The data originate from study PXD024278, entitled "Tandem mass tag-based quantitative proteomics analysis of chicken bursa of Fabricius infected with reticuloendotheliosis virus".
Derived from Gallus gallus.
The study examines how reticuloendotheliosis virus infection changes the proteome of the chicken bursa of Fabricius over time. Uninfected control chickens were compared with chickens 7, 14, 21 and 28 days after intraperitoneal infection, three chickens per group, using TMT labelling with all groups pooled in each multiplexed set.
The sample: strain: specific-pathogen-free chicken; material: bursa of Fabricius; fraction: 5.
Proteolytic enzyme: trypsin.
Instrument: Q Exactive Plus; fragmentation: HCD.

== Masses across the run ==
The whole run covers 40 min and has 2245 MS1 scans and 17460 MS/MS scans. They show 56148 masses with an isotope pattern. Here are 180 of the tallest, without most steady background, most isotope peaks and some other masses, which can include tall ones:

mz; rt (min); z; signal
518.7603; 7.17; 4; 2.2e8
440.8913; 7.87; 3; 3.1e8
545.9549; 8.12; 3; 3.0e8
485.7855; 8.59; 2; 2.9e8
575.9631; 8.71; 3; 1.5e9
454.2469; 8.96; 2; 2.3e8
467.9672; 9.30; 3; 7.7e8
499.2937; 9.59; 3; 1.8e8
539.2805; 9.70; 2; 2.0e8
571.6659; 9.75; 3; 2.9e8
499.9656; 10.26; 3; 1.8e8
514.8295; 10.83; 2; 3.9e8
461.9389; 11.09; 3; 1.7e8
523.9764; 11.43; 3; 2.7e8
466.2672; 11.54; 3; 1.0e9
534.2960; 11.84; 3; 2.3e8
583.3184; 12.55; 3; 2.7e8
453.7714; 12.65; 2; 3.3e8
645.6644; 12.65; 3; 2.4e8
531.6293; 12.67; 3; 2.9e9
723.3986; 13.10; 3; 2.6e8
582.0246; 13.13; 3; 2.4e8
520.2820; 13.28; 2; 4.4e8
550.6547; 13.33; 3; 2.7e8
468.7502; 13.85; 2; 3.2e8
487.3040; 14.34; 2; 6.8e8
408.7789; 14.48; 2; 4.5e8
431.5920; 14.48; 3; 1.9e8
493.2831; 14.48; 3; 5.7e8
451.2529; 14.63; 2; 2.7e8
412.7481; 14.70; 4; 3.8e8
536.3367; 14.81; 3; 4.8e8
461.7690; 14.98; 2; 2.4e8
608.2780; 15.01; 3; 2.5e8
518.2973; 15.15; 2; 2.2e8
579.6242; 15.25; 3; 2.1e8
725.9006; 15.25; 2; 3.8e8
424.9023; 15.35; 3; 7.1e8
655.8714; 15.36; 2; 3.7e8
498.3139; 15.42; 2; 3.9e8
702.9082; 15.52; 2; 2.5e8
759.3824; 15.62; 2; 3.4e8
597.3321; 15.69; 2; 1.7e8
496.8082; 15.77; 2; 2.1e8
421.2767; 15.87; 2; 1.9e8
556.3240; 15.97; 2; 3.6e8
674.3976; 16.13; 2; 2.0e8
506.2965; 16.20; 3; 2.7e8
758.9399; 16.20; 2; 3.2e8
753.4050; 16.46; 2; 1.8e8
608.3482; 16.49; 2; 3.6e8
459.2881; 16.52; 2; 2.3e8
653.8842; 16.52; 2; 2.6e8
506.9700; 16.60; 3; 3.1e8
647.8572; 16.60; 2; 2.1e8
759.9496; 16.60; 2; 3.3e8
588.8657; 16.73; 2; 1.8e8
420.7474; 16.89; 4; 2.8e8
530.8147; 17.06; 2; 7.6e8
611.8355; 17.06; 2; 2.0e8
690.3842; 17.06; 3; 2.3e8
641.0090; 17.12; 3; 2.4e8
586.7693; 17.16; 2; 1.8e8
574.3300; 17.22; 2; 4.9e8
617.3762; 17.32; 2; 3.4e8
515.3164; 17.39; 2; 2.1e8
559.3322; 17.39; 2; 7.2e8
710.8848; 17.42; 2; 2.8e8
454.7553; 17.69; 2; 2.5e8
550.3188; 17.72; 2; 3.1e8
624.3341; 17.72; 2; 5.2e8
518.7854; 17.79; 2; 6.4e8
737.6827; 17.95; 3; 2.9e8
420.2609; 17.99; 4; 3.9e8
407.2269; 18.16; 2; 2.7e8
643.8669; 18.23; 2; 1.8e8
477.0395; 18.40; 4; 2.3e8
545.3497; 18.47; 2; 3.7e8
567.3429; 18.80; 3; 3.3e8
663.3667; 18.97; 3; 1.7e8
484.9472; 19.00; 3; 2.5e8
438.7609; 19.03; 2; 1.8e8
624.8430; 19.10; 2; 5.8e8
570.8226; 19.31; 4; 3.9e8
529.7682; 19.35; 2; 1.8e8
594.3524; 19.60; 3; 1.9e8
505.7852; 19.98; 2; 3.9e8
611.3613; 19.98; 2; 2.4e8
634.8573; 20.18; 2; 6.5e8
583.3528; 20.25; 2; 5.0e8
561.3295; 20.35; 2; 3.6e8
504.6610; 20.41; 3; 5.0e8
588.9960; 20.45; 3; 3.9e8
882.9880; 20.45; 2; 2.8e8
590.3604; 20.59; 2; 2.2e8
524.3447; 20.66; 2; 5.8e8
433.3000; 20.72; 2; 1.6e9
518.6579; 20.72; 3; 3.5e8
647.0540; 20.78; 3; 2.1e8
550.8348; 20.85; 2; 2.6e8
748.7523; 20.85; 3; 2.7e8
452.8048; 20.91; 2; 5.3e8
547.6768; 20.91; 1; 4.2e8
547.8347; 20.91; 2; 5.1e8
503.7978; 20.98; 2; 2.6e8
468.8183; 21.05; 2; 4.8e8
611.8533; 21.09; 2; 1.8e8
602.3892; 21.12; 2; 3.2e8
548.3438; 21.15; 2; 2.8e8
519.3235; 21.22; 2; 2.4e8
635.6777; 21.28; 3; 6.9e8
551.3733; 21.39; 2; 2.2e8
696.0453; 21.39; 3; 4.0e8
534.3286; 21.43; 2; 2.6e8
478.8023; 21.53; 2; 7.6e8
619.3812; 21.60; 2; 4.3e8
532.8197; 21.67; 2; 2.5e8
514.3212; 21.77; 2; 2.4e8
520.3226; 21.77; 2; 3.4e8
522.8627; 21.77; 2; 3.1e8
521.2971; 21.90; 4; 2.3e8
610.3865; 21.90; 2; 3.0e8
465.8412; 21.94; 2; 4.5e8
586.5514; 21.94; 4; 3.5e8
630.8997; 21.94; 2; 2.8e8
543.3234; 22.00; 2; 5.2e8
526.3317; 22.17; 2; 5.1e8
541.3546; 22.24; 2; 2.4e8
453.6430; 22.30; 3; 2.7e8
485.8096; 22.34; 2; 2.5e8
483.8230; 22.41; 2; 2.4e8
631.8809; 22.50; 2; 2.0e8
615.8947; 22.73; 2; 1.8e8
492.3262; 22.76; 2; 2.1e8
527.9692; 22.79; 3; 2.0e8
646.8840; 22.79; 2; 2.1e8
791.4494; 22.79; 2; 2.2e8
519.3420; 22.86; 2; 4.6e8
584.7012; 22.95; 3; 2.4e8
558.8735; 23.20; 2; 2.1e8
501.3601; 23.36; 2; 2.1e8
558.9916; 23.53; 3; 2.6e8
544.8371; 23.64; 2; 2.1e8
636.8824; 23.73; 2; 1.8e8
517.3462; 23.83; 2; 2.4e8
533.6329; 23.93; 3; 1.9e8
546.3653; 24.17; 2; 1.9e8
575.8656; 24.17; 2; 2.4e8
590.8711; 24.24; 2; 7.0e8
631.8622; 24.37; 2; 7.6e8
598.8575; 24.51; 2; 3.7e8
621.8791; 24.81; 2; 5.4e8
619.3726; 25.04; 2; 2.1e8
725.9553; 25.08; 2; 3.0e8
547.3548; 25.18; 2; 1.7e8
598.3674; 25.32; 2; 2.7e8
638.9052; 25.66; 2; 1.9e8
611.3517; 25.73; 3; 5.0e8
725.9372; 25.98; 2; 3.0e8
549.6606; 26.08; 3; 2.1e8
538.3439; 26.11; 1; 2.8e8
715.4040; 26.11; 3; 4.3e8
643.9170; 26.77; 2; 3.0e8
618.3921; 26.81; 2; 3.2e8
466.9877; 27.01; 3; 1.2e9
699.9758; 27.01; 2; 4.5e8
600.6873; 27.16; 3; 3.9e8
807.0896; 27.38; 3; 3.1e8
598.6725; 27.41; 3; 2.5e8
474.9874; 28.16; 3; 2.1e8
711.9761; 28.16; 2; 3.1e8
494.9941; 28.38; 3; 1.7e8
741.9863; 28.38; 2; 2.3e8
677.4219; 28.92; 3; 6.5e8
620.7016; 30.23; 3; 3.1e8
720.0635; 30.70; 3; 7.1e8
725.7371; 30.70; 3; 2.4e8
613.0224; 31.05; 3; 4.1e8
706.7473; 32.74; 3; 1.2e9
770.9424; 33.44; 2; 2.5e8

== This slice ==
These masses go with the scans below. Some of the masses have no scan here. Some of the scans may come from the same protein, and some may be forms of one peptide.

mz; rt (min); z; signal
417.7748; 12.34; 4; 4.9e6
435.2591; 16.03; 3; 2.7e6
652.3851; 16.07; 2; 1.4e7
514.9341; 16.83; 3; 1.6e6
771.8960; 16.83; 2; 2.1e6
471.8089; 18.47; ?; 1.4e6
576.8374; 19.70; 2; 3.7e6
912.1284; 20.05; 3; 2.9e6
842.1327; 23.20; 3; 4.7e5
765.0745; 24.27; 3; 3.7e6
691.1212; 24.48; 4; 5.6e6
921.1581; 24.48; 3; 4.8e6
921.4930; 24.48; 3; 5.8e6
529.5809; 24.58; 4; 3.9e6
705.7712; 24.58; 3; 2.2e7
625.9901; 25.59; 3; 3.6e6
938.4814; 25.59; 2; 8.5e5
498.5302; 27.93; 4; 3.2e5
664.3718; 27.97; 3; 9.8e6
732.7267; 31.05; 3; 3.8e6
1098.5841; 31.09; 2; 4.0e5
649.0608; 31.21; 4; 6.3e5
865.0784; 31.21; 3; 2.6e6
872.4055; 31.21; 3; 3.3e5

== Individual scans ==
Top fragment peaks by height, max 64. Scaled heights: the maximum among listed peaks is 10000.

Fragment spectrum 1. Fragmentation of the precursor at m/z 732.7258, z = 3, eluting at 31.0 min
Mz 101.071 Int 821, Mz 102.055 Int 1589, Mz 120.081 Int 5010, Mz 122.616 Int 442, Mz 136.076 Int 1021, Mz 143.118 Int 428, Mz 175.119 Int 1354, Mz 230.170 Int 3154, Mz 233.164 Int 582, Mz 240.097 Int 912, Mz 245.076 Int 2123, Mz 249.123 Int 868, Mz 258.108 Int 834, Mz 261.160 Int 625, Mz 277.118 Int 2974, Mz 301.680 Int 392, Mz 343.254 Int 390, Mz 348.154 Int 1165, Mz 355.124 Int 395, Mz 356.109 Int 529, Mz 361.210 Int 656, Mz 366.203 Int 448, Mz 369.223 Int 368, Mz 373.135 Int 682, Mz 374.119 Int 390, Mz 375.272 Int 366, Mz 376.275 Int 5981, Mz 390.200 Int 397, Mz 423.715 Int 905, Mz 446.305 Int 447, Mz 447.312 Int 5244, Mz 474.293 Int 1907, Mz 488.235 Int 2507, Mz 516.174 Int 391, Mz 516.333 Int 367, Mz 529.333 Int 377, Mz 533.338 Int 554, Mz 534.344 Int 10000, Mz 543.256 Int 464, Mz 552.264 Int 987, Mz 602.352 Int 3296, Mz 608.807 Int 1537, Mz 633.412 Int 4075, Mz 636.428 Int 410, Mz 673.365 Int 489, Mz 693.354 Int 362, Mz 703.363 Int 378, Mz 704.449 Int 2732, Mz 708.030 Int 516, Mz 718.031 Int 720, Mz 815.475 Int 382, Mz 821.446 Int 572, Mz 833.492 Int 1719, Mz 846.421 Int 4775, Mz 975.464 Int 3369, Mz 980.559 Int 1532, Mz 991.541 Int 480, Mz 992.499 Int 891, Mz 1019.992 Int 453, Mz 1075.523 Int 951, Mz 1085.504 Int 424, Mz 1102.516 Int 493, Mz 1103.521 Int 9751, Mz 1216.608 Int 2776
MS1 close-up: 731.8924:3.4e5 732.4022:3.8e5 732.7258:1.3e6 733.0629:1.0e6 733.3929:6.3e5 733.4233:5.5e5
Top candidate: [TMT6plex]-MIQEDEQIFEAVSAK[TMT6plex]
Probability: 0.99
Competing matches: none found
Interpreted peaks: 101.07 imm. Q, 102.06 imm. E, 120.08 imm. F, 230.17 intact tag, 233.16 internal IF-CO, 240.10 internal QE-H2O, 245.08 internal ED, 249.12 internal FE-CO, 258.11 internal QE, 261.16 internal IF, 277.12 internal FE, 348.15 internal FEA, 355.12 internal QED-H2O, 356.11 internal EDE-H2O, 361.21 b(1), 373.14 internal QED, 374.12 internal EDE, 376.28 y(1), 390.20 internal IFE, 447.31 y(2), 474.29 b(2), 516.33 y(3)-H2O, 534.34 y(3), 602.35 b(3), 633.41 y(4), 704.45 y(5), 815.48 y(6)-H2O, 833.49 y(6), 846.42 b(5), 975.46 b(6), 980.56 y(7), 1075.52 a(7), 1085.50 b(7)-H2O, 1103.52 b(7), 1216.61 b(8)

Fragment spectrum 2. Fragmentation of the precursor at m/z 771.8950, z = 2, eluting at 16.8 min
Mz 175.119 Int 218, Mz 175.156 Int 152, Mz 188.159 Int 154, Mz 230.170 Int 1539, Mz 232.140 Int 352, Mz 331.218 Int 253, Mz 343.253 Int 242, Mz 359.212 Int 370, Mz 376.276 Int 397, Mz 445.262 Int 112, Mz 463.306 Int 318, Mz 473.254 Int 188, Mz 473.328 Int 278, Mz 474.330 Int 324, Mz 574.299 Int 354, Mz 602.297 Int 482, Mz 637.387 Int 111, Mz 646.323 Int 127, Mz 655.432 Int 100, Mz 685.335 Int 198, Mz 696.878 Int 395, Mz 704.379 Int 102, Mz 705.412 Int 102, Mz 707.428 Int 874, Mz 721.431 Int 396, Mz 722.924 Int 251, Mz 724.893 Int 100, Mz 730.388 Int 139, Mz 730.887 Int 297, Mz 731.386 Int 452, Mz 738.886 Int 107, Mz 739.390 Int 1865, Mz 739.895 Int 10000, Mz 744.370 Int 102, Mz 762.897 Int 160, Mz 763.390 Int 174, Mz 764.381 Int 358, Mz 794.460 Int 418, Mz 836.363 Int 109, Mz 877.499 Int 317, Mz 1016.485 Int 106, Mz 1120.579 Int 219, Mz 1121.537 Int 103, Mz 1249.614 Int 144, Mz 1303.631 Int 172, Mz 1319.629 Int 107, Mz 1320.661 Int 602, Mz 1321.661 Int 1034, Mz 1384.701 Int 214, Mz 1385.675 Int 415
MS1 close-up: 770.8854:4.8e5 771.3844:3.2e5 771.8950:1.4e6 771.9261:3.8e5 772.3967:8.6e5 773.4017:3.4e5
Top candidate: [TMT6plex]-ENEM[Oxidation]SPFSK[TMT6plex]
Probability: 0.99
Competing matches: none found
Interpreted peaks: 230.17 intact tag, 331.22 a(1), 359.21 b(1), 376.28 y(1), 445.26 a(2), 463.31 y(2), 473.25 b(2), 574.30 a(3), 602.30 b(3), 685.34 b(4)-CH4SO, 707.43 y(4), 739.90 precursor-CH4SO++, 762.90 precursor-H2O++, 794.46 y(5), 836.36 b(5), 877.50 y(6)-CH4SO, 1016.49 b(7)-CH4SO, 1120.58 y(8)-CH4SO

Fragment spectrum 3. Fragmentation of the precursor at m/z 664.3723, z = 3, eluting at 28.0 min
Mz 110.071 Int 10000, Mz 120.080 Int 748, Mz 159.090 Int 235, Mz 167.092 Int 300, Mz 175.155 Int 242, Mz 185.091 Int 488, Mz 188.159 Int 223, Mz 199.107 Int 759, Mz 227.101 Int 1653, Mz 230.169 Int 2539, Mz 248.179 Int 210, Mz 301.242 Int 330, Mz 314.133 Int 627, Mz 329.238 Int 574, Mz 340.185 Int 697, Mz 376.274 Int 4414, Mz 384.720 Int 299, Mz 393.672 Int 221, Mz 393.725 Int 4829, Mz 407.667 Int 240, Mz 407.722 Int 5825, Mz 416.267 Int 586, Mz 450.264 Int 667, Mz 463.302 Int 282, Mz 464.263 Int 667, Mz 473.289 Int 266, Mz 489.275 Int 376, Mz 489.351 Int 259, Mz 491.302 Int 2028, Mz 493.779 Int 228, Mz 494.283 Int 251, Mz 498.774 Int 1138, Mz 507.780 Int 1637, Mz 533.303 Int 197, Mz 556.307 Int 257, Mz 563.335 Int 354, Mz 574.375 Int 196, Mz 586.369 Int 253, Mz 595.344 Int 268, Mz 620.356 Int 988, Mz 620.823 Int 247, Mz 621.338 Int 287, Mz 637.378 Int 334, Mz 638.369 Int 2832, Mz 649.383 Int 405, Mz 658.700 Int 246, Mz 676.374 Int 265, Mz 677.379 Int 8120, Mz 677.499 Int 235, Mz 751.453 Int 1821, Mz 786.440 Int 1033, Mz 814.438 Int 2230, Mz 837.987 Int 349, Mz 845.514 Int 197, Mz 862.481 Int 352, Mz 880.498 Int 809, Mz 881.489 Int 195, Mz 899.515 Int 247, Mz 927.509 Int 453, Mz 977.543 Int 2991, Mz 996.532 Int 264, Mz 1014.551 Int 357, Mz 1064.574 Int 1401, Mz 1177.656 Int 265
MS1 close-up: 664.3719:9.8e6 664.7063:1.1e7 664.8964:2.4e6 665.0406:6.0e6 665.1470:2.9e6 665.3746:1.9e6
Top candidate: [TMT6plex]-VSFGGHLSPELFDK[TMT6plex]
Probability: 0.99
Competing matches: none found
Interpreted peaks: 110.07 imm. H, 120.08 imm. F, 185.09 internal SP, 199.11 internal PE-CO, 227.10 internal PE, 230.17 intact tag, 301.24 a(1), 314.13 internal SPE, 329.24 b(1), 340.19 internal PEL, 376.27 y(1), 407.72 b(6)++, 416.27 b(2), 464.26 b(7)++, 473.29 y(2)-H2O, 489.28 y(6)++, 491.30 y(2), 498.77 b(8)-H2O++, 507.78 b(8)++, 556.31 b(9)++, 563.34 b(3), 620.36 b(4), 620.82 b(10)++, 621.34 y(3)-NH3, 638.37 y(3), 649.38 a(5), 658.70 precursor-NH3+++, 677.38 b(5), 751.45 y(4), 786.44 a(6), 814.44 b(6), 862.48 y(5)-H2O, 880.50 y(5), 927.51 b(7), 977.54 y(6), 996.53 b(8)-H2O, 1014.55 b(8), 1064.57 y(7), 1177.66 y(8)

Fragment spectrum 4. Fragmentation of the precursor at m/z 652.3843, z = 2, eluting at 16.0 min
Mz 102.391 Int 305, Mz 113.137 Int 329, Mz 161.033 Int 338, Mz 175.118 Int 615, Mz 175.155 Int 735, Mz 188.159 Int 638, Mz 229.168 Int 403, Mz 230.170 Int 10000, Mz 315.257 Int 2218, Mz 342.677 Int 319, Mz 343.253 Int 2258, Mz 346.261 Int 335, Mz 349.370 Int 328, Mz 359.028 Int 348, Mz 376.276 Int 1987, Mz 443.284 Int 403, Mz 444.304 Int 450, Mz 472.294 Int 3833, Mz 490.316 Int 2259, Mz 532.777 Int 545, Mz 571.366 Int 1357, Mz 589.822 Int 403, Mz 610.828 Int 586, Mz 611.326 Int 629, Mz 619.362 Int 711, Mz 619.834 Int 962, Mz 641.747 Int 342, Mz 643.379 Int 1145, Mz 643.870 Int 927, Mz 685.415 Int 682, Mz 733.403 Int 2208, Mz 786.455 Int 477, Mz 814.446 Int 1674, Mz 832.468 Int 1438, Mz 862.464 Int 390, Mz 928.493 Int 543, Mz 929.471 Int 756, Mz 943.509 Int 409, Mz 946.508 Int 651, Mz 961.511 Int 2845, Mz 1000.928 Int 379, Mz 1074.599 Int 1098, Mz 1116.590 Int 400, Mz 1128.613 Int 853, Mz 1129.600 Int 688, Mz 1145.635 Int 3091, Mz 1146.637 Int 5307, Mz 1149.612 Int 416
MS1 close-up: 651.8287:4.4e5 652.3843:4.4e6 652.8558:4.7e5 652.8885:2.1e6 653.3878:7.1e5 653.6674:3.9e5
Top candidate: [TMT6plex]-IEVNENK[TMT6plex]
Probability: 0.99
Competing matches: none found
Interpreted peaks: 230.17 intact tag, 315.26 a(1), 343.25 b(1), 376.28 y(1), 444.30 a(2), 472.29 b(2), 490.32 y(2), 571.37 b(3), 619.36 y(3), 643.38 precursor-H2O++, 643.87 precursor-NH3++, 685.42 b(4), 733.40 y(4), 786.46 a(5), 814.45 b(5), 832.47 y(5), 928.49 b(6), 943.51 y(6)-H2O, 961.51 y(6)

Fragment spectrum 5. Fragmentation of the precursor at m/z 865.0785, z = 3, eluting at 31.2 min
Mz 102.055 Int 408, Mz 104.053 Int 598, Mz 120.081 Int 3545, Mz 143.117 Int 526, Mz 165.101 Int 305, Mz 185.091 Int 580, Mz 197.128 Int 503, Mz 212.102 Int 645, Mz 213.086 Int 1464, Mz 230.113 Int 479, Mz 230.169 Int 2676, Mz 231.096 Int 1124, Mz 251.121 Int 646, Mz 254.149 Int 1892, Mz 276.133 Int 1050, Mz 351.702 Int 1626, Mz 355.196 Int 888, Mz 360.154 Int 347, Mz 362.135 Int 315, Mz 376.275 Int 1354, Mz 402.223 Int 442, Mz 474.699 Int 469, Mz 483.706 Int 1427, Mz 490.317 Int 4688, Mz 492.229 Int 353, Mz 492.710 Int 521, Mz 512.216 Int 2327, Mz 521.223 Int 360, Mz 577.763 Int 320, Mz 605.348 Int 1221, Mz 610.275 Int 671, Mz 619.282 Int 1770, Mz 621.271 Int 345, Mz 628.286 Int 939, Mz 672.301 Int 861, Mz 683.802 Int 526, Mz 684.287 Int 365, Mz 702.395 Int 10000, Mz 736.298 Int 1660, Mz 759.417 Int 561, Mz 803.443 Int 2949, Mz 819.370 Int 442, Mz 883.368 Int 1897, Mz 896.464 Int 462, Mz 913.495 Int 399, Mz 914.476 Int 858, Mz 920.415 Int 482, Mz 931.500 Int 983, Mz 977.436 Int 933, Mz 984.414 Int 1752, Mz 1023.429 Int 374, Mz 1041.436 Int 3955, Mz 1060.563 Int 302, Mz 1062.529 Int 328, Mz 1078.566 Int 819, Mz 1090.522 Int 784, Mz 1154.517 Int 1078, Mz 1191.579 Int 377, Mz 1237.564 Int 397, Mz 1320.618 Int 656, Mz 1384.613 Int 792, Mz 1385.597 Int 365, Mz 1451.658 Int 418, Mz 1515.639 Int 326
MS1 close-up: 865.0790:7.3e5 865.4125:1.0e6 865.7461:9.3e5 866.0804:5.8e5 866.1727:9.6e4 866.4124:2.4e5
Top candidate: [TMT6plex]-M[Oxidation]DEDFTGLTEMFQTPDNK[TMT6plex]
Probability: 0.99
Competing matches: none found
Interpreted peaks: 102.06 imm. E, 104.05 imm. M, 120.08 imm. F, 185.09 internal PD-CO, 212.10 internal QT-H2O, 213.09 internal PD, 230.11 internal QT, 230.17 intact tag, 231.10 internal TE, 276.13 internal FQ, 351.70 y(4)++, 362.14 internal TEM, 376.28 y(1), 402.22 y(5)++, 490.32 y(2), 492.23 b(2), 605.35 y(3), 621.27 b(3), 672.30 b(4)-CH4SO, 702.40 y(4), 736.30 b(4), 803.44 y(5), 819.37 b(5)-CH4SO, 883.37 b(5), 913.50 y(6)-H2O, 914.48 y(6)-NH3, 920.42 b(6)-CH4SO, 931.50 y(6), 977.44 b(7)-CH4SO, 984.41 b(6), 1023.43 b(7)-H2O, 1041.44 b(7), 1060.56 y(7)-H2O, 1078.57 y(7), 1090.52 b(8)-CH4SO, 1154.52 b(8), 1237.56 b(9)-H2O, 1320.62 b(10)-CH4SO, 1384.61 b(10), 1451.66 b(11)-CH4SO, 1515.64 b(11)

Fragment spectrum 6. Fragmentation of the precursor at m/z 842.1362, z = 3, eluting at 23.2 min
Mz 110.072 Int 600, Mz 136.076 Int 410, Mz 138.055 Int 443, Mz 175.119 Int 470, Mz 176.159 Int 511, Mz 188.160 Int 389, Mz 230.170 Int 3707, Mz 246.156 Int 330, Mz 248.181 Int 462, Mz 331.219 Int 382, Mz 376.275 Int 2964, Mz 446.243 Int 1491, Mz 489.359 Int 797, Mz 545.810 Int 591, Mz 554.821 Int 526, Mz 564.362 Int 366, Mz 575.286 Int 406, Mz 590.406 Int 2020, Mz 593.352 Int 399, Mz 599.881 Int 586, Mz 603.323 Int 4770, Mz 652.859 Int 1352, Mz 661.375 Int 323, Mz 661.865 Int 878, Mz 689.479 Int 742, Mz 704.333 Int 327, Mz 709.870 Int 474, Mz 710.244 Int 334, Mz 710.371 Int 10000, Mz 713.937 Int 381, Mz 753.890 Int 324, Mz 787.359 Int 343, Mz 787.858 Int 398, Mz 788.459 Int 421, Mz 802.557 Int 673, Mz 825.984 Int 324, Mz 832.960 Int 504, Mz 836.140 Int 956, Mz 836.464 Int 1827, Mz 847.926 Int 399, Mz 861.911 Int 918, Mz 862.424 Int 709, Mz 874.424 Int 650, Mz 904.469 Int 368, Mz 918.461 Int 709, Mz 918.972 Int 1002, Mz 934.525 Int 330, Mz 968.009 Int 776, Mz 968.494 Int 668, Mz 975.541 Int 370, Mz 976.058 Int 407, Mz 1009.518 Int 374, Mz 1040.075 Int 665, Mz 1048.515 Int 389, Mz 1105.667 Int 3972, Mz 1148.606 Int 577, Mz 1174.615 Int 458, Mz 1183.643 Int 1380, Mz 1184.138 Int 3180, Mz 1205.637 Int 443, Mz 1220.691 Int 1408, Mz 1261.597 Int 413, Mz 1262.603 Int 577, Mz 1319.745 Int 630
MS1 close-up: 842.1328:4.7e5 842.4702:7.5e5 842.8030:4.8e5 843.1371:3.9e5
Top candidate: [TMT6plex]-TDESAK[TMT6plex]DVN[Deamidated]SSELVTLK[TMT6plex]
Probability: 0.99
Competing matches: none found
Interpreted peaks: 230.17 intact tag, 331.22 b(1), 376.28 y(1), 446.24 b(2), 489.36 y(2), 545.81 b(6)++, 575.29 b(3), 590.41 y(3), 603.32 b(7)++, 652.86 b(8)++, 689.48 y(4), 710.37 b(9)++, 753.89 b(10)++, 802.56 y(5), 836.14 precursor-H2O+++, 836.46 precursor-NH3+++, 918.46 b(13)++, 968.01 b(14)++, 1009.52 b(15)-H2O++, 1040.08 y(15)++, 1105.67 y(8), 1205.64 b(7), 1220.69 y(9), 1319.75 y(10)

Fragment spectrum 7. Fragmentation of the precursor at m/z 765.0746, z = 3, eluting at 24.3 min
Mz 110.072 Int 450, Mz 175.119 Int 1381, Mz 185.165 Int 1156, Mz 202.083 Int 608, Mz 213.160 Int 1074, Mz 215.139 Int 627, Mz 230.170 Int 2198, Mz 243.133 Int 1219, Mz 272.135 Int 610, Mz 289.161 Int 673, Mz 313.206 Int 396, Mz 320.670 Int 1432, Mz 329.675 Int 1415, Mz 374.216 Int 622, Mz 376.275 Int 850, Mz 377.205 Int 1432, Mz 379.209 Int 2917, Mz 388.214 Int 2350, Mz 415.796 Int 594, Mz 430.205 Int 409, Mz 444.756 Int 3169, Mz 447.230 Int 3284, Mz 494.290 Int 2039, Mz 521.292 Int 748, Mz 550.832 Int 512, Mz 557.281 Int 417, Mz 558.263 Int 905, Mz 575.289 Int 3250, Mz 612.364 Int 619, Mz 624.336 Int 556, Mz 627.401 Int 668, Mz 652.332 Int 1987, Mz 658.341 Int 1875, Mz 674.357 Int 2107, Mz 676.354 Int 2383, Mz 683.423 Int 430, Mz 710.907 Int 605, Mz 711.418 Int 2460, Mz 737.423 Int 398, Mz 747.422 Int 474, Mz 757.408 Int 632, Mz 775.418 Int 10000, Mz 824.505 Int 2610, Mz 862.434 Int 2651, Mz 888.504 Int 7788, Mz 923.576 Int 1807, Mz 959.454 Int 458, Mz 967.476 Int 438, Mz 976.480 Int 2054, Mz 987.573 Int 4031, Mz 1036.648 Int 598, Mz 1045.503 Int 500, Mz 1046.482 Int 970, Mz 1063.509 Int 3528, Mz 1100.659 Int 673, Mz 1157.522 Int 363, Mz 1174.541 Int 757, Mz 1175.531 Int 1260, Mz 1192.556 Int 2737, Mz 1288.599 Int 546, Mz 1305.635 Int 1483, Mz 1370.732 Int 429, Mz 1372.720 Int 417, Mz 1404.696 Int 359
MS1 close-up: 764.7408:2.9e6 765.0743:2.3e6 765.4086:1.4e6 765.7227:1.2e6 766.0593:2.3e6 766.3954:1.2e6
Top candidate: [TMT6plex]-M[Oxidation]PTTVLVLESNSTVQGTNR isolated at M+1
Probability: 0.70
Competing matches: [TMT6plex]-M[Oxidation]PTTVLVLESNTSVQGTNR isolated at M+1 (prob. 0.25)
These differ by one swap of neighbours.
Interpreted peaks, assuming the first: 175.12 y(1), 185.17 internal VL-CO, 202.08 internal SN, 213.16 internal VL, 215.14 internal LE-CO, 230.17 intact tag, 243.13 internal LE, 272.14 y(2)-NH3, 289.16 y(2), 377.21 b(1), 430.21 y(4)-NH3, 447.23 y(4), 557.28 y(5)-H2O, 558.26 y(5)-NH3, 575.29 y(5), 658.34 b(4)-H2O, 674.36 y(6), 676.35 b(4), 711.42 b(5)-CH4SO, 747.42 a(5), 757.41 b(5)-H2O, 775.42 b(5), 824.51 b(6)-CH4SO, 862.43 y(8), 888.50 b(6), 923.58 b(7)-CH4SO, 959.45 y(9)-NH3, 976.48 y(9), 987.57 b(7), 1045.50 y(10)-H2O, 1046.48 y(10)-NH3, 1063.51 y(10), 1100.66 b(8), 1174.54 y(11)-H2O, 1175.53 y(11)-NH3, 1192.56 y(11), 1288.60 y(12)-NH3, 1305.64 y(12), 1404.70 y(13)

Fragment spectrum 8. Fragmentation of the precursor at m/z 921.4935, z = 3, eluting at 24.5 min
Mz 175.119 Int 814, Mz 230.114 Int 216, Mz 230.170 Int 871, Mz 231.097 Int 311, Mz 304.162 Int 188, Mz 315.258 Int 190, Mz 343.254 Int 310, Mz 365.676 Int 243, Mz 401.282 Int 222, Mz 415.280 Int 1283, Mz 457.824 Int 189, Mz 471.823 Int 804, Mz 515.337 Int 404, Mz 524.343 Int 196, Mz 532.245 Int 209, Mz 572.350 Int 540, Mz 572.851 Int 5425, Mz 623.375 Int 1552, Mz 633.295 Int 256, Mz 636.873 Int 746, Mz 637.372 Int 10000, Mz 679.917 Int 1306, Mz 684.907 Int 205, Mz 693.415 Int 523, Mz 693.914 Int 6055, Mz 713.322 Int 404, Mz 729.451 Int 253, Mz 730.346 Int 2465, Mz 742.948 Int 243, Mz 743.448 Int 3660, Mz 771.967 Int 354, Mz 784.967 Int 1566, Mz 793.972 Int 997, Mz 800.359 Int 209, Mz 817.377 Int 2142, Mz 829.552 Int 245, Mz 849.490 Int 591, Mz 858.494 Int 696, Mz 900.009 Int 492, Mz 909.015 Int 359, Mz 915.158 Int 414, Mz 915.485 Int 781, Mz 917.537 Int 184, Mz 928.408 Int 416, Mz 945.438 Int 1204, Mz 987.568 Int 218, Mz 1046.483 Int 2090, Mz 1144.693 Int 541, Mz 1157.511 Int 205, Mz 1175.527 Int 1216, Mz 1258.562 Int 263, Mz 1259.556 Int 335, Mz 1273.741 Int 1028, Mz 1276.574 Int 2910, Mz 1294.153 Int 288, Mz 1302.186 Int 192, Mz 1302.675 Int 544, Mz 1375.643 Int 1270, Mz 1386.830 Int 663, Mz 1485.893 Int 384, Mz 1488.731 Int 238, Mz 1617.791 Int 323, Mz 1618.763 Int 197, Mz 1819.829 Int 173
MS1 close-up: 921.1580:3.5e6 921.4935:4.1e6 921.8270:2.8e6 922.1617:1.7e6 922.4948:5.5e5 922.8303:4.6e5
Top candidate: [TMT6plex]-IK[TMT6plex]EISDEIVTETQSPTNNER isolated at M+1
Probability: 0.99
Competing matches: none found
Interpreted peaks: 175.12 y(1), 230.11 internal TQ, 230.17 intact tag, 231.10 internal TE, 304.16 y(2), 315.26 a(1), 343.25 b(1), 365.68 y(6)++, 415.28 b(3)++, 471.82 b(4)++, 515.34 b(5)++, 532.25 y(4), 572.85 b(6)++, 633.30 y(5), 637.37 b(7)++, 684.91 b(8)-H2O++, 693.91 b(8)++, 713.32 y(6)-NH3, 730.35 y(6), 743.45 b(9)++, 784.97 b(10)-H2O++, 793.97 b(10)++, 800.36 y(7)-NH3, 817.38 y(7), 829.55 b(3), 849.49 b(11)-H2O++, 858.49 b(11)++, 900.01 b(12)-H2O++, 909.02 b(12)++, 915.16 precursor-H2O+++, 915.49 precursor-NH3+++, 928.41 y(8)-NH3, 945.44 y(8), 1046.48 y(9), 1144.69 b(6), 1157.51 y(10)-H2O, 1175.53 y(10), 1258.56 y(11)-H2O, 1259.56 y(11)-NH3, 1273.74 b(7), 1276.57 y(11), 1375.64 y(12), 1386.83 b(8), 1485.89 b(9), 1488.73 y(13), 1819.83 y(16)

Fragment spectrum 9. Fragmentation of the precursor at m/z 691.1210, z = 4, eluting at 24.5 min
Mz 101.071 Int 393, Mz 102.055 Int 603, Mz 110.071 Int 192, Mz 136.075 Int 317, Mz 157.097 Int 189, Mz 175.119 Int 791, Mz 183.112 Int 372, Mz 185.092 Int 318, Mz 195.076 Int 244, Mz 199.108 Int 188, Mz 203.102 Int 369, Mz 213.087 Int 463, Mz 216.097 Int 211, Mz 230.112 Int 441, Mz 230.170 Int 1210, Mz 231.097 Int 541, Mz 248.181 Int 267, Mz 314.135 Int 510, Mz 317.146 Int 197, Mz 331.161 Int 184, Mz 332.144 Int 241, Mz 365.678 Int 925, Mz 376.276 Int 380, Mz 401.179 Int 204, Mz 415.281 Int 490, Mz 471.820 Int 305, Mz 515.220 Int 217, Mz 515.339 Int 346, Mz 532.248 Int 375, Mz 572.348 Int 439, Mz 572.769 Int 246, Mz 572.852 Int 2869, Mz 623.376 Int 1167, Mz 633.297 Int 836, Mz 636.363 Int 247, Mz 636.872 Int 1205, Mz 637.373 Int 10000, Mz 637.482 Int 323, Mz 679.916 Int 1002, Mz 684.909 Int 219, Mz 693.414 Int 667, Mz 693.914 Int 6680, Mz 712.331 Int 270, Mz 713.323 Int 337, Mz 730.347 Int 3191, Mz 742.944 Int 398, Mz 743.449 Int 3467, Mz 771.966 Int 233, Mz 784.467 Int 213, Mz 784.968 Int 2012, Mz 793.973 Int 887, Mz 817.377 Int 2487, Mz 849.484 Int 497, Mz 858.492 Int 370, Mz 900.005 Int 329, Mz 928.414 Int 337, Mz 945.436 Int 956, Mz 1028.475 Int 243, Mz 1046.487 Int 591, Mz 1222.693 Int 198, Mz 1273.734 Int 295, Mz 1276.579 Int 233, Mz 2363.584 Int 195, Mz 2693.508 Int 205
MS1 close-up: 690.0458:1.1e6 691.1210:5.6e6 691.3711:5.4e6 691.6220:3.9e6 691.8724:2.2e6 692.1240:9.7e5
Top candidate: [TMT6plex]-IK[TMT6plex]EISDEIVTETQSPTNNER
Probability: 0.99
Competing matches: none found
Interpreted peaks: 101.07 imm. Q, 102.06 imm. E, 157.10 internal SP-CO, 175.12 y(1), 185.09 internal SP, 199.11 internal PT, 203.10 internal TE-CO, 213.09 internal TE-H2O, 216.10 internal QS, 230.11 internal TQ, 230.17 intact tag, 231.10 internal TE, 314.14 internal TET-H2O, 317.15 internal TQS, 332.14 internal TET, 365.68 y(6)++, 401.18 y(3)-NH3, 415.28 b(3)++, 471.82 b(4)++, 515.22 y(4)-NH3, 515.34 b(5)++, 532.25 y(4), 572.85 b(6)++, 633.30 y(5), 637.37 b(7)++, 684.91 b(8)-H2O++, 693.91 b(8)++, 712.33 y(6)-H2O, 713.32 y(6)-NH3, 730.35 y(6), 743.45 b(9)++, 784.97 b(10)-H2O++, 793.97 b(10)++, 817.38 y(7), 849.48 b(11)-H2O++, 858.49 b(11)++, 900.01 b(12)-H2O++, 928.41 y(8)-NH3, 945.44 y(8), 1028.48 y(9)-H2O, 1046.49 y(9), 1273.73 b(7), 1276.58 y(11)

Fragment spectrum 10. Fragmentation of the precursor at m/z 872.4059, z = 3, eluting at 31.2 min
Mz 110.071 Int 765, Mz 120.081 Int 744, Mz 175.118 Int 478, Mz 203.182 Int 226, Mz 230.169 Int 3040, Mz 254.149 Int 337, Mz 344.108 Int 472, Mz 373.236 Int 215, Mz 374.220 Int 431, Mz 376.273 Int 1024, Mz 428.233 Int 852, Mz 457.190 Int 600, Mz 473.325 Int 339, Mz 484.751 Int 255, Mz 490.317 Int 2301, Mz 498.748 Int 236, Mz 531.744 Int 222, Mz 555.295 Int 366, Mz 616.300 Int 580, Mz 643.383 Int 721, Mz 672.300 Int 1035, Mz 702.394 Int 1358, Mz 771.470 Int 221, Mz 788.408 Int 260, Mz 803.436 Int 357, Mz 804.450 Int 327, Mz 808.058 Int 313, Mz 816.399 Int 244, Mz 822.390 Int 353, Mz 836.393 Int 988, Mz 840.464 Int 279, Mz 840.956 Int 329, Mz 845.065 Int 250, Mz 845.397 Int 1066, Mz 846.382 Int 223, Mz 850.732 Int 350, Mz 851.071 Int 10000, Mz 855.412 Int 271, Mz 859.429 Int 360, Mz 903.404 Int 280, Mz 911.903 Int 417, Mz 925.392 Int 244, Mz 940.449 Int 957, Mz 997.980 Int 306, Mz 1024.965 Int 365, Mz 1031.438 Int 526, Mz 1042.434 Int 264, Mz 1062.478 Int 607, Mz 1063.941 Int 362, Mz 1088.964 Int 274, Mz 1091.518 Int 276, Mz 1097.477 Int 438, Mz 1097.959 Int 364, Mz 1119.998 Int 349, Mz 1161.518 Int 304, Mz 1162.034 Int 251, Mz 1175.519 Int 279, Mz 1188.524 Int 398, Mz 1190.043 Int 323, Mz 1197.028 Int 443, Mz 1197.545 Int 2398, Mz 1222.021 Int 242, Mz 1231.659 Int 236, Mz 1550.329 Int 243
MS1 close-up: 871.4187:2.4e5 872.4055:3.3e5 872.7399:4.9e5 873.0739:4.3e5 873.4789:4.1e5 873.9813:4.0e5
Against scan 5, the neutral mass is about 21.98 Da heavier. Shared peaks include scan 5's y(1), y(2), y(4) and y(5).
Top candidate: [TMT6plex]-M[Oxidation]DEDFTGLTEMFQTPDNK[TMT6plex] and a sodium ion in place of a proton (+21.982 Da), position not fixed by the fragments
Probability: 0.80
Competing matches: [TMT6plex]-MDEDFTGLTEM[Oxidation]FQTPDNK[TMT6plex] plus a sodium ion in place of a proton (+21.982 Da), site not determined (prob. 0.10)
Too few site-determining ions to place the modification firmly.
Interpreted peaks, assuming the first: 120.08 imm. F, 230.17 intact tag, 376.27 y(1), 428.23 b(2)-CH4SO, 490.32 y(2), 672.30 y(9)-NH3++, 702.39 y(4), 803.44 y(5), 816.40 y(12)++, 851.07 precursor-CH4SO+++, 940.45 y(14)++, 997.98 y(15)++, 1062.48 y(16)++, 1120.00 y(17)++

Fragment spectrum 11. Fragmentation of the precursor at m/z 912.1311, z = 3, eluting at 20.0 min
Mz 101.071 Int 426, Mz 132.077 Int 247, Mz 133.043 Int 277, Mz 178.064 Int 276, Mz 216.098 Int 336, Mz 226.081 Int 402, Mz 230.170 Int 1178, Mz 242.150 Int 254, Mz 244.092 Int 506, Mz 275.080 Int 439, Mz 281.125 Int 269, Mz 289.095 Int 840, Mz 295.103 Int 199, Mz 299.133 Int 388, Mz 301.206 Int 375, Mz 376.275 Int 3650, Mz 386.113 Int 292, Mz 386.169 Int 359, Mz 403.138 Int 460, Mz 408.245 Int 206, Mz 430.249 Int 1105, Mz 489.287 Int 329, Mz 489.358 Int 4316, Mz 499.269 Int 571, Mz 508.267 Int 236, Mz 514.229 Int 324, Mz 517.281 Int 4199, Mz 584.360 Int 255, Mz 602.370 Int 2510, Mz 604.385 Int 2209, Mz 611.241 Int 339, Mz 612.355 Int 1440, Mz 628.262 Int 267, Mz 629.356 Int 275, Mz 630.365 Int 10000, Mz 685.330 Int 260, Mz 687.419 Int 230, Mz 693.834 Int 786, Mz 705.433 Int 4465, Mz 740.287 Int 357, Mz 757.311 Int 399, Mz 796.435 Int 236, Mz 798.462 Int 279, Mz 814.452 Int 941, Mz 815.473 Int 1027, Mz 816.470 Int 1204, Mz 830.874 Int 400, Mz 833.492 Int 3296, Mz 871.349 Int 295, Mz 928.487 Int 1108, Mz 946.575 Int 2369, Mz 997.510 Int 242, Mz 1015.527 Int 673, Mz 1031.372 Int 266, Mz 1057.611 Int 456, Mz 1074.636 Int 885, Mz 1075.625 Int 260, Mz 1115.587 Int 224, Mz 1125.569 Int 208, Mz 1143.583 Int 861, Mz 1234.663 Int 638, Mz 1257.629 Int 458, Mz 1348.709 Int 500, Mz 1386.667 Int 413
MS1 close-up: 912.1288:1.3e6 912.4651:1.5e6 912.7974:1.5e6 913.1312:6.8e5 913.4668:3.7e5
Top candidate: [TMT6plex]-AESIPSNSQNENC[Carbamidomethyl]QLQTDLK[TMT6plex]
Probability: 0.99
Competing matches: none found
Interpreted peaks: 101.07 imm. Q, 133.04 imm. C(cam), 216.10 internal SQ, 226.08 internal NE-H2O, 230.17 intact tag, 242.15 internal QL, 244.09 internal NE, 275.08 internal NC[Carbamidomethyl], 281.13 internal PSN-H2O, 289.10 internal C[Carbamidomethyl]Q, 299.13 internal PSN, 301.21 b(1), 376.28 y(1), 386.17 internal PSNS, 403.14 internal NC[Carbamidomethyl]Q, 408.25 y(5)-H2O++, 430.25 b(2), 489.29 a(3), 489.36 y(2), 499.27 b(3)-H2O, 517.28 b(3), 602.37 a(4), 604.39 y(3), 612.36 b(4)-H2O, 630.37 b(4), 687.42 y(4)-H2O, 705.43 y(4), 796.44 b(6)-H2O, 814.45 b(6), 815.47 y(5)-H2O, 816.47 y(5)-NH3, 833.49 y(5), 928.49 b(7), 946.58 y(6), 997.51 b(8)-H2O, 1015.53 b(8), 1057.61 y(7)-NH3, 1074.64 y(7), 1115.59 a(9), 1125.57 b(9)-H2O, 1143.58 b(9), 1234.66 y(8), 1257.63 b(10), 1348.71 y(9), 1386.67 b(11)

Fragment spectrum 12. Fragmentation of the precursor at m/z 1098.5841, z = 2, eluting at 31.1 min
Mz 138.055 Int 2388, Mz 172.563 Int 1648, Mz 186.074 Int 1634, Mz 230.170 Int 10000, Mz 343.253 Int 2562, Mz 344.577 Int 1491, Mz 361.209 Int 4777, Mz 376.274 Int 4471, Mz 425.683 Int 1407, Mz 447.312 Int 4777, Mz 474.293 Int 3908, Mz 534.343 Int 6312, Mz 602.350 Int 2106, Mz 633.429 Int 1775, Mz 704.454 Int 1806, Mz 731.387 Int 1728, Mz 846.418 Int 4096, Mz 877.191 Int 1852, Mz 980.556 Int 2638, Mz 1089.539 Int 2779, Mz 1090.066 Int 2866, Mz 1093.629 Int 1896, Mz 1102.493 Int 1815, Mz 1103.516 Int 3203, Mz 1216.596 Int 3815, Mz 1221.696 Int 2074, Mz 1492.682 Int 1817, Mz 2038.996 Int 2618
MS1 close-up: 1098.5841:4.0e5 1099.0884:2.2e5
Same neutral mass as scan 1, in a different charge state and at about the same time. The peaks in common include that scan's b(3), b(5), b(7), b(8), y(1), y(2), y(3) and y(7).
Top candidate: [TMT6plex]-MIQEDEQIFEAVSAK[TMT6plex]
Probability: 0.99
Competing matches: none found
Interpreted peaks: 230.17 intact tag, 361.21 b(1), 376.27 y(1), 447.31 y(2), 474.29 b(2), 534.34 y(3), 602.35 b(3), 731.39 b(4), 846.42 b(5), 980.56 y(7), 1090.07 precursor-NH3++, 1103.52 b(7), 1216.60 b(8), 1221.70 y(9)

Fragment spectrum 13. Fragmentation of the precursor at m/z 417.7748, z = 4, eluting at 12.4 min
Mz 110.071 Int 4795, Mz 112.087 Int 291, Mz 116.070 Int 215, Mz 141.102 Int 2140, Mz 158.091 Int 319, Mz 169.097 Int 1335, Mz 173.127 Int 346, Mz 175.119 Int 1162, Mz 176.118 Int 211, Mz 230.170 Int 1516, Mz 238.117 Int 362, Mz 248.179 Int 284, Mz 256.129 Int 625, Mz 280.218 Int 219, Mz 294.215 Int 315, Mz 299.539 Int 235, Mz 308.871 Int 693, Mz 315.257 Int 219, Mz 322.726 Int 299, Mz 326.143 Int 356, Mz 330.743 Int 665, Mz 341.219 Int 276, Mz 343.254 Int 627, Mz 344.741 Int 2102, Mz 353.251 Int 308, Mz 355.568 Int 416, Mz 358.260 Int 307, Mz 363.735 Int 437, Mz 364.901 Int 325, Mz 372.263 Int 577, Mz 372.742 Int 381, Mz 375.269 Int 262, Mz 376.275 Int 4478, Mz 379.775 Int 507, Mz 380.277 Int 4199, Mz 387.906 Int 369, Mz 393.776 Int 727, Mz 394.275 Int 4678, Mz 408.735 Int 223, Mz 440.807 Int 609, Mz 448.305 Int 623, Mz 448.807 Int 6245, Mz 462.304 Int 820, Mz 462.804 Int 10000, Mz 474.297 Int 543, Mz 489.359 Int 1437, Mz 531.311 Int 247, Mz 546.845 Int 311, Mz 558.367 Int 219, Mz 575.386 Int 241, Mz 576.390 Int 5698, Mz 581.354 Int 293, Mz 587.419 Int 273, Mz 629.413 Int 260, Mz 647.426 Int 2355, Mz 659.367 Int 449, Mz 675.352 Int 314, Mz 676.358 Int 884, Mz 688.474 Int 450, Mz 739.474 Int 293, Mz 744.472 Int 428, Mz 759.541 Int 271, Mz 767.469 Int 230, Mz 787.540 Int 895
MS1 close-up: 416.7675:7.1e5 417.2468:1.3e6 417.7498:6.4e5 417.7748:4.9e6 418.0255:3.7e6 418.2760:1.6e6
Top candidate: [TMT6plex]-K[TMT6plex]TVHPASIK[TMT6plex]
Probability: 0.99
Competing matches: none found
Interpreted peaks: 110.07 imm. H, 141.10 internal PA-CO, 169.10 internal PA, 230.17 intact tag, 238.12 internal PAS-H2O, 256.13 internal PAS, 294.22 b(1)++, 308.87 b(4)+++, 341.22 b(5)+++, 344.74 b(2)++, 363.74 y(5)-H2O++, 364.90 b(6)+++, 372.74 y(5)++, 376.28 y(1), 394.28 b(3)++, 462.80 b(4)++, 489.36 y(2), 546.85 b(6)++, 576.39 y(3), 581.35 b(7)-H2O++, 587.42 b(1), 629.41 y(4)-H2O, 647.43 y(4), 688.47 b(2), 744.47 y(5), 759.54 a(3), 787.54 b(3)

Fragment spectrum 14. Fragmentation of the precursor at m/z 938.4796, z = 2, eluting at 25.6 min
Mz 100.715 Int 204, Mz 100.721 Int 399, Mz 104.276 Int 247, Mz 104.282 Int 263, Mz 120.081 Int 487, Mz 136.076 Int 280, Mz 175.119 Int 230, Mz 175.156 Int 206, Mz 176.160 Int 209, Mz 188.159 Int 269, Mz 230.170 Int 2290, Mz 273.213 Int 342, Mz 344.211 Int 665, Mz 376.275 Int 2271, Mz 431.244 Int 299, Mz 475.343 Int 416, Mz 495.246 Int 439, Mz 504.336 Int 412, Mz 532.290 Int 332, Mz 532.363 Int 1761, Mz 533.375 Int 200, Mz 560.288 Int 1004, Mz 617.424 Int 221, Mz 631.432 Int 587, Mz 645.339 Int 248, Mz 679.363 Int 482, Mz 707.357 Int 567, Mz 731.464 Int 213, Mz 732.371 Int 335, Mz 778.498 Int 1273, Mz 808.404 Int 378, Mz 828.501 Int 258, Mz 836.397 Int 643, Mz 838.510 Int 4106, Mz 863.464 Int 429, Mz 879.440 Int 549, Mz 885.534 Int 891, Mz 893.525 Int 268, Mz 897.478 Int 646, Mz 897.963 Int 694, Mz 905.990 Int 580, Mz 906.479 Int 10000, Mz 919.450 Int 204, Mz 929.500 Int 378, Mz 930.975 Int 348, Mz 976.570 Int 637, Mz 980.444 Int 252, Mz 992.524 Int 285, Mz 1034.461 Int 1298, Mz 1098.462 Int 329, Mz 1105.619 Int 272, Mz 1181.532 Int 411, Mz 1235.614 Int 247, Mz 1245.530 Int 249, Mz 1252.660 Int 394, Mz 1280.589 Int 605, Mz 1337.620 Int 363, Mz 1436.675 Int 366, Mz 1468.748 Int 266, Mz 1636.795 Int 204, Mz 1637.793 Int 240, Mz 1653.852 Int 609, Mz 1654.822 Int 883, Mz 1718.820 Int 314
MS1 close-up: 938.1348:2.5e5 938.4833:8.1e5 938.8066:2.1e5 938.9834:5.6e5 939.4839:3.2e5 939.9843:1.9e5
Top candidate: [TMT6plex]-NSEFEM[Oxidation]DFVGVK[TMT6plex]
Probability: 0.99
Competing matches: none found
Interpreted peaks: 120.08 imm. F, 230.17 intact tag, 344.21 b(1), 376.28 y(1), 431.24 b(2), 475.34 y(2), 532.29 a(3), 532.36 y(3), 560.29 b(3), 631.43 y(4), 679.36 a(4), 707.36 b(4), 778.50 y(5), 808.40 a(5), 836.40 b(5), 893.53 y(6), 906.48 precursor-CH4SO++, 976.57 y(7)-CH4SO, 1034.46 b(7)-CH4SO, 1098.46 b(7), 1181.53 b(8)-CH4SO, 1245.53 b(8), 1280.59 b(9)-CH4SO, 1337.62 b(10)-CH4SO, 1468.75 y(11)-CH4SO

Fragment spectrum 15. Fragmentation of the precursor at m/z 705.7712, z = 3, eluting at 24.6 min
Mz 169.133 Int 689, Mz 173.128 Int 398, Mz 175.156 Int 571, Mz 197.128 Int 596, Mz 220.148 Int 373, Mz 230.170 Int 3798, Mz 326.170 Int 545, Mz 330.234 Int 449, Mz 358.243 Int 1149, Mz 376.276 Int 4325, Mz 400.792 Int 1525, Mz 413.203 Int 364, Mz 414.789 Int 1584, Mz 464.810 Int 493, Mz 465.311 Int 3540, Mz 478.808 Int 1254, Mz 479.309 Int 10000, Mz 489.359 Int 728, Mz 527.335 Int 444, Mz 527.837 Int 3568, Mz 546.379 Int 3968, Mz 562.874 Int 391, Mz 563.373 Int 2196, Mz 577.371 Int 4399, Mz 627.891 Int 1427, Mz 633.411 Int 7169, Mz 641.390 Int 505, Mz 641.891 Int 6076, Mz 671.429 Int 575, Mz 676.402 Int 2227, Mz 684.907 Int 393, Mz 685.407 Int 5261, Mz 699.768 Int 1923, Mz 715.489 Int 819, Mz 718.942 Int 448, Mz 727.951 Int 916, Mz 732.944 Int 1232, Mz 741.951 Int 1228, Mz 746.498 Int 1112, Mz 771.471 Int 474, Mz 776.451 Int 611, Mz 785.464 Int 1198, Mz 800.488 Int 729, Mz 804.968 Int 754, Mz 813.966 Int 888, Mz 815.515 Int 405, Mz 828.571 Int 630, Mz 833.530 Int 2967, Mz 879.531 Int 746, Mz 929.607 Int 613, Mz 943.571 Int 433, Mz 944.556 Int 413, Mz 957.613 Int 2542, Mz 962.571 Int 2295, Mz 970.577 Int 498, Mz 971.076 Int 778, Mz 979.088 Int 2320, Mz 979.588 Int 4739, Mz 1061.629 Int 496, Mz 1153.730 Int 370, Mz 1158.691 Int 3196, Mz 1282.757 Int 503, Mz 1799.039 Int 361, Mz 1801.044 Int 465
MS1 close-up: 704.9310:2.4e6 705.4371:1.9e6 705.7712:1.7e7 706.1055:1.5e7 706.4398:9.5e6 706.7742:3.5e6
Top candidate: [TMT6plex]-QK[TMT6plex]LEPVESLSGIK[TMT6plex]
Probability: 0.99
Competing matches: none found
Interpreted peaks: 169.13 internal PV-CO, 197.13 internal PV, 230.17 intact tag, 326.17 internal EPV, 330.23 a(1), 358.24 b(2)++, 376.28 y(1), 413.20 internal PVES, 414.79 b(3)++, 479.31 b(4)++, 489.36 y(2), 527.84 b(5)++, 546.38 y(3), 577.37 b(6)++, 633.41 y(4), 641.89 b(7)++, 676.40 b(8)-H2O++, 685.41 b(8)++, 699.77 precursor-H2O+++, 715.49 b(2), 732.94 b(9)-H2O++, 741.95 b(9)++, 746.50 y(5), 776.45 b(10)-H2O++, 785.46 b(10)++, 804.97 b(11)-H2O++, 813.97 b(11)++, 815.52 y(6)-H2O, 828.57 b(3), 833.53 y(6), 879.53 y(12)++, 944.56 y(7)-H2O, 957.61 b(4), 962.57 y(7), 1061.63 y(8), 1153.73 b(6), 1158.69 y(9)

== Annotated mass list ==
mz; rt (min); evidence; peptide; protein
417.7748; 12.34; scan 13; [TMT6plex]-K[TMT6plex]TVHPASIK[TMT6plex]; MKI67
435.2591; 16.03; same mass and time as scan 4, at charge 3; [TMT6plex]-IEVNENK[TMT6plex]; MKI67
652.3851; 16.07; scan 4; [TMT6plex]-IEVNENK[TMT6plex]; MKI67
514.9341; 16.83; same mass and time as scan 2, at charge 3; [TMT6plex]-ENEM[Oxidation]SPFSK[TMT6plex]; MKI67
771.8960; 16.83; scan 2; [TMT6plex]-ENEM[Oxidation]SPFSK[TMT6plex]; MKI67
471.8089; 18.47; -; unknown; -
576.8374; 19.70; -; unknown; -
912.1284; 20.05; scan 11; [TMT6plex]-AESIPSNSQNENC[Carbamidomethyl]QLQTDLK[TMT6plex]; MKI67
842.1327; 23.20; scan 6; [TMT6plex]-TDESAK[TMT6plex]DVN[Deamidated]SSELVTLK[TMT6plex]; MKI67
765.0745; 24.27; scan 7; [TMT6plex]-M[Oxidation]PTTVLVLESNSTVQGTNR isolated at M+1 (uncertain); MKI67, if the peptide is right
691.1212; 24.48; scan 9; [TMT6plex]-IK[TMT6plex]EISDEIVTETQSPTNNER; MKI67
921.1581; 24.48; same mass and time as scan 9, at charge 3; [TMT6plex]-IK[TMT6plex]EISDEIVTETQSPTNNER; MKI67
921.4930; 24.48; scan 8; [TMT6plex]-IK[TMT6plex]EISDEIVTETQSPTNNER isolated at M+1; MKI67
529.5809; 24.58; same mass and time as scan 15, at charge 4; [TMT6plex]-QK[TMT6plex]LEPVESLSGIK[TMT6plex]; MKI67
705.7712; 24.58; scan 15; [TMT6plex]-QK[TMT6plex]LEPVESLSGIK[TMT6plex]; MKI67
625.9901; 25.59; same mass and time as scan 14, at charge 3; [TMT6plex]-NSEFEM[Oxidation]DFVGVK[TMT6plex]; MKI67
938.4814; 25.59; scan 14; [TMT6plex]-NSEFEM[Oxidation]DFVGVK[TMT6plex]; MKI67
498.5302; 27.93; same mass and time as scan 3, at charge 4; [TMT6plex]-VSFGGHLSPELFDK[TMT6plex]; MKI67
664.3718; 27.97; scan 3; [TMT6plex]-VSFGGHLSPELFDK[TMT6plex]; MKI67
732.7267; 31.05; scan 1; [TMT6plex]-MIQEDEQIFEAVSAK[TMT6plex]; MKI67
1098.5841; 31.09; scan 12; [TMT6plex]-MIQEDEQIFEAVSAK[TMT6plex]; MKI67
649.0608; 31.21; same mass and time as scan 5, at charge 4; [TMT6plex]-M[Oxidation]DEDFTGLTEMFQTPDNK[TMT6plex]; MKI67
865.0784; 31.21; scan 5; [TMT6plex]-M[Oxidation]DEDFTGLTEMFQTPDNK[TMT6plex]; MKI67
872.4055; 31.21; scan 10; [TMT6plex]-M[Oxidation]DEDFTGLTEMFQTPDNK[TMT6plex] + a sodium ion in place of a proton (+21.982 Da) (site open) (site uncertain); MKI67

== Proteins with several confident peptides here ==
- Scans 1, 2, 3, 4, 5, 6, 8, 9, 10, 11, 12, 13, 14 and 15: 11 peptides of Marker of proliferation Ki-67 (MKI67, A0A8V0XI12). These scans cover residues 51-57, 185-193, 653-666, 939-956, 1170-1182, 1425-1436, 1507-1515, 1648-1667, 1740-1754, 1802-1821 and 1888-1904 of its 2540 residues. Scan 7 may belong here too.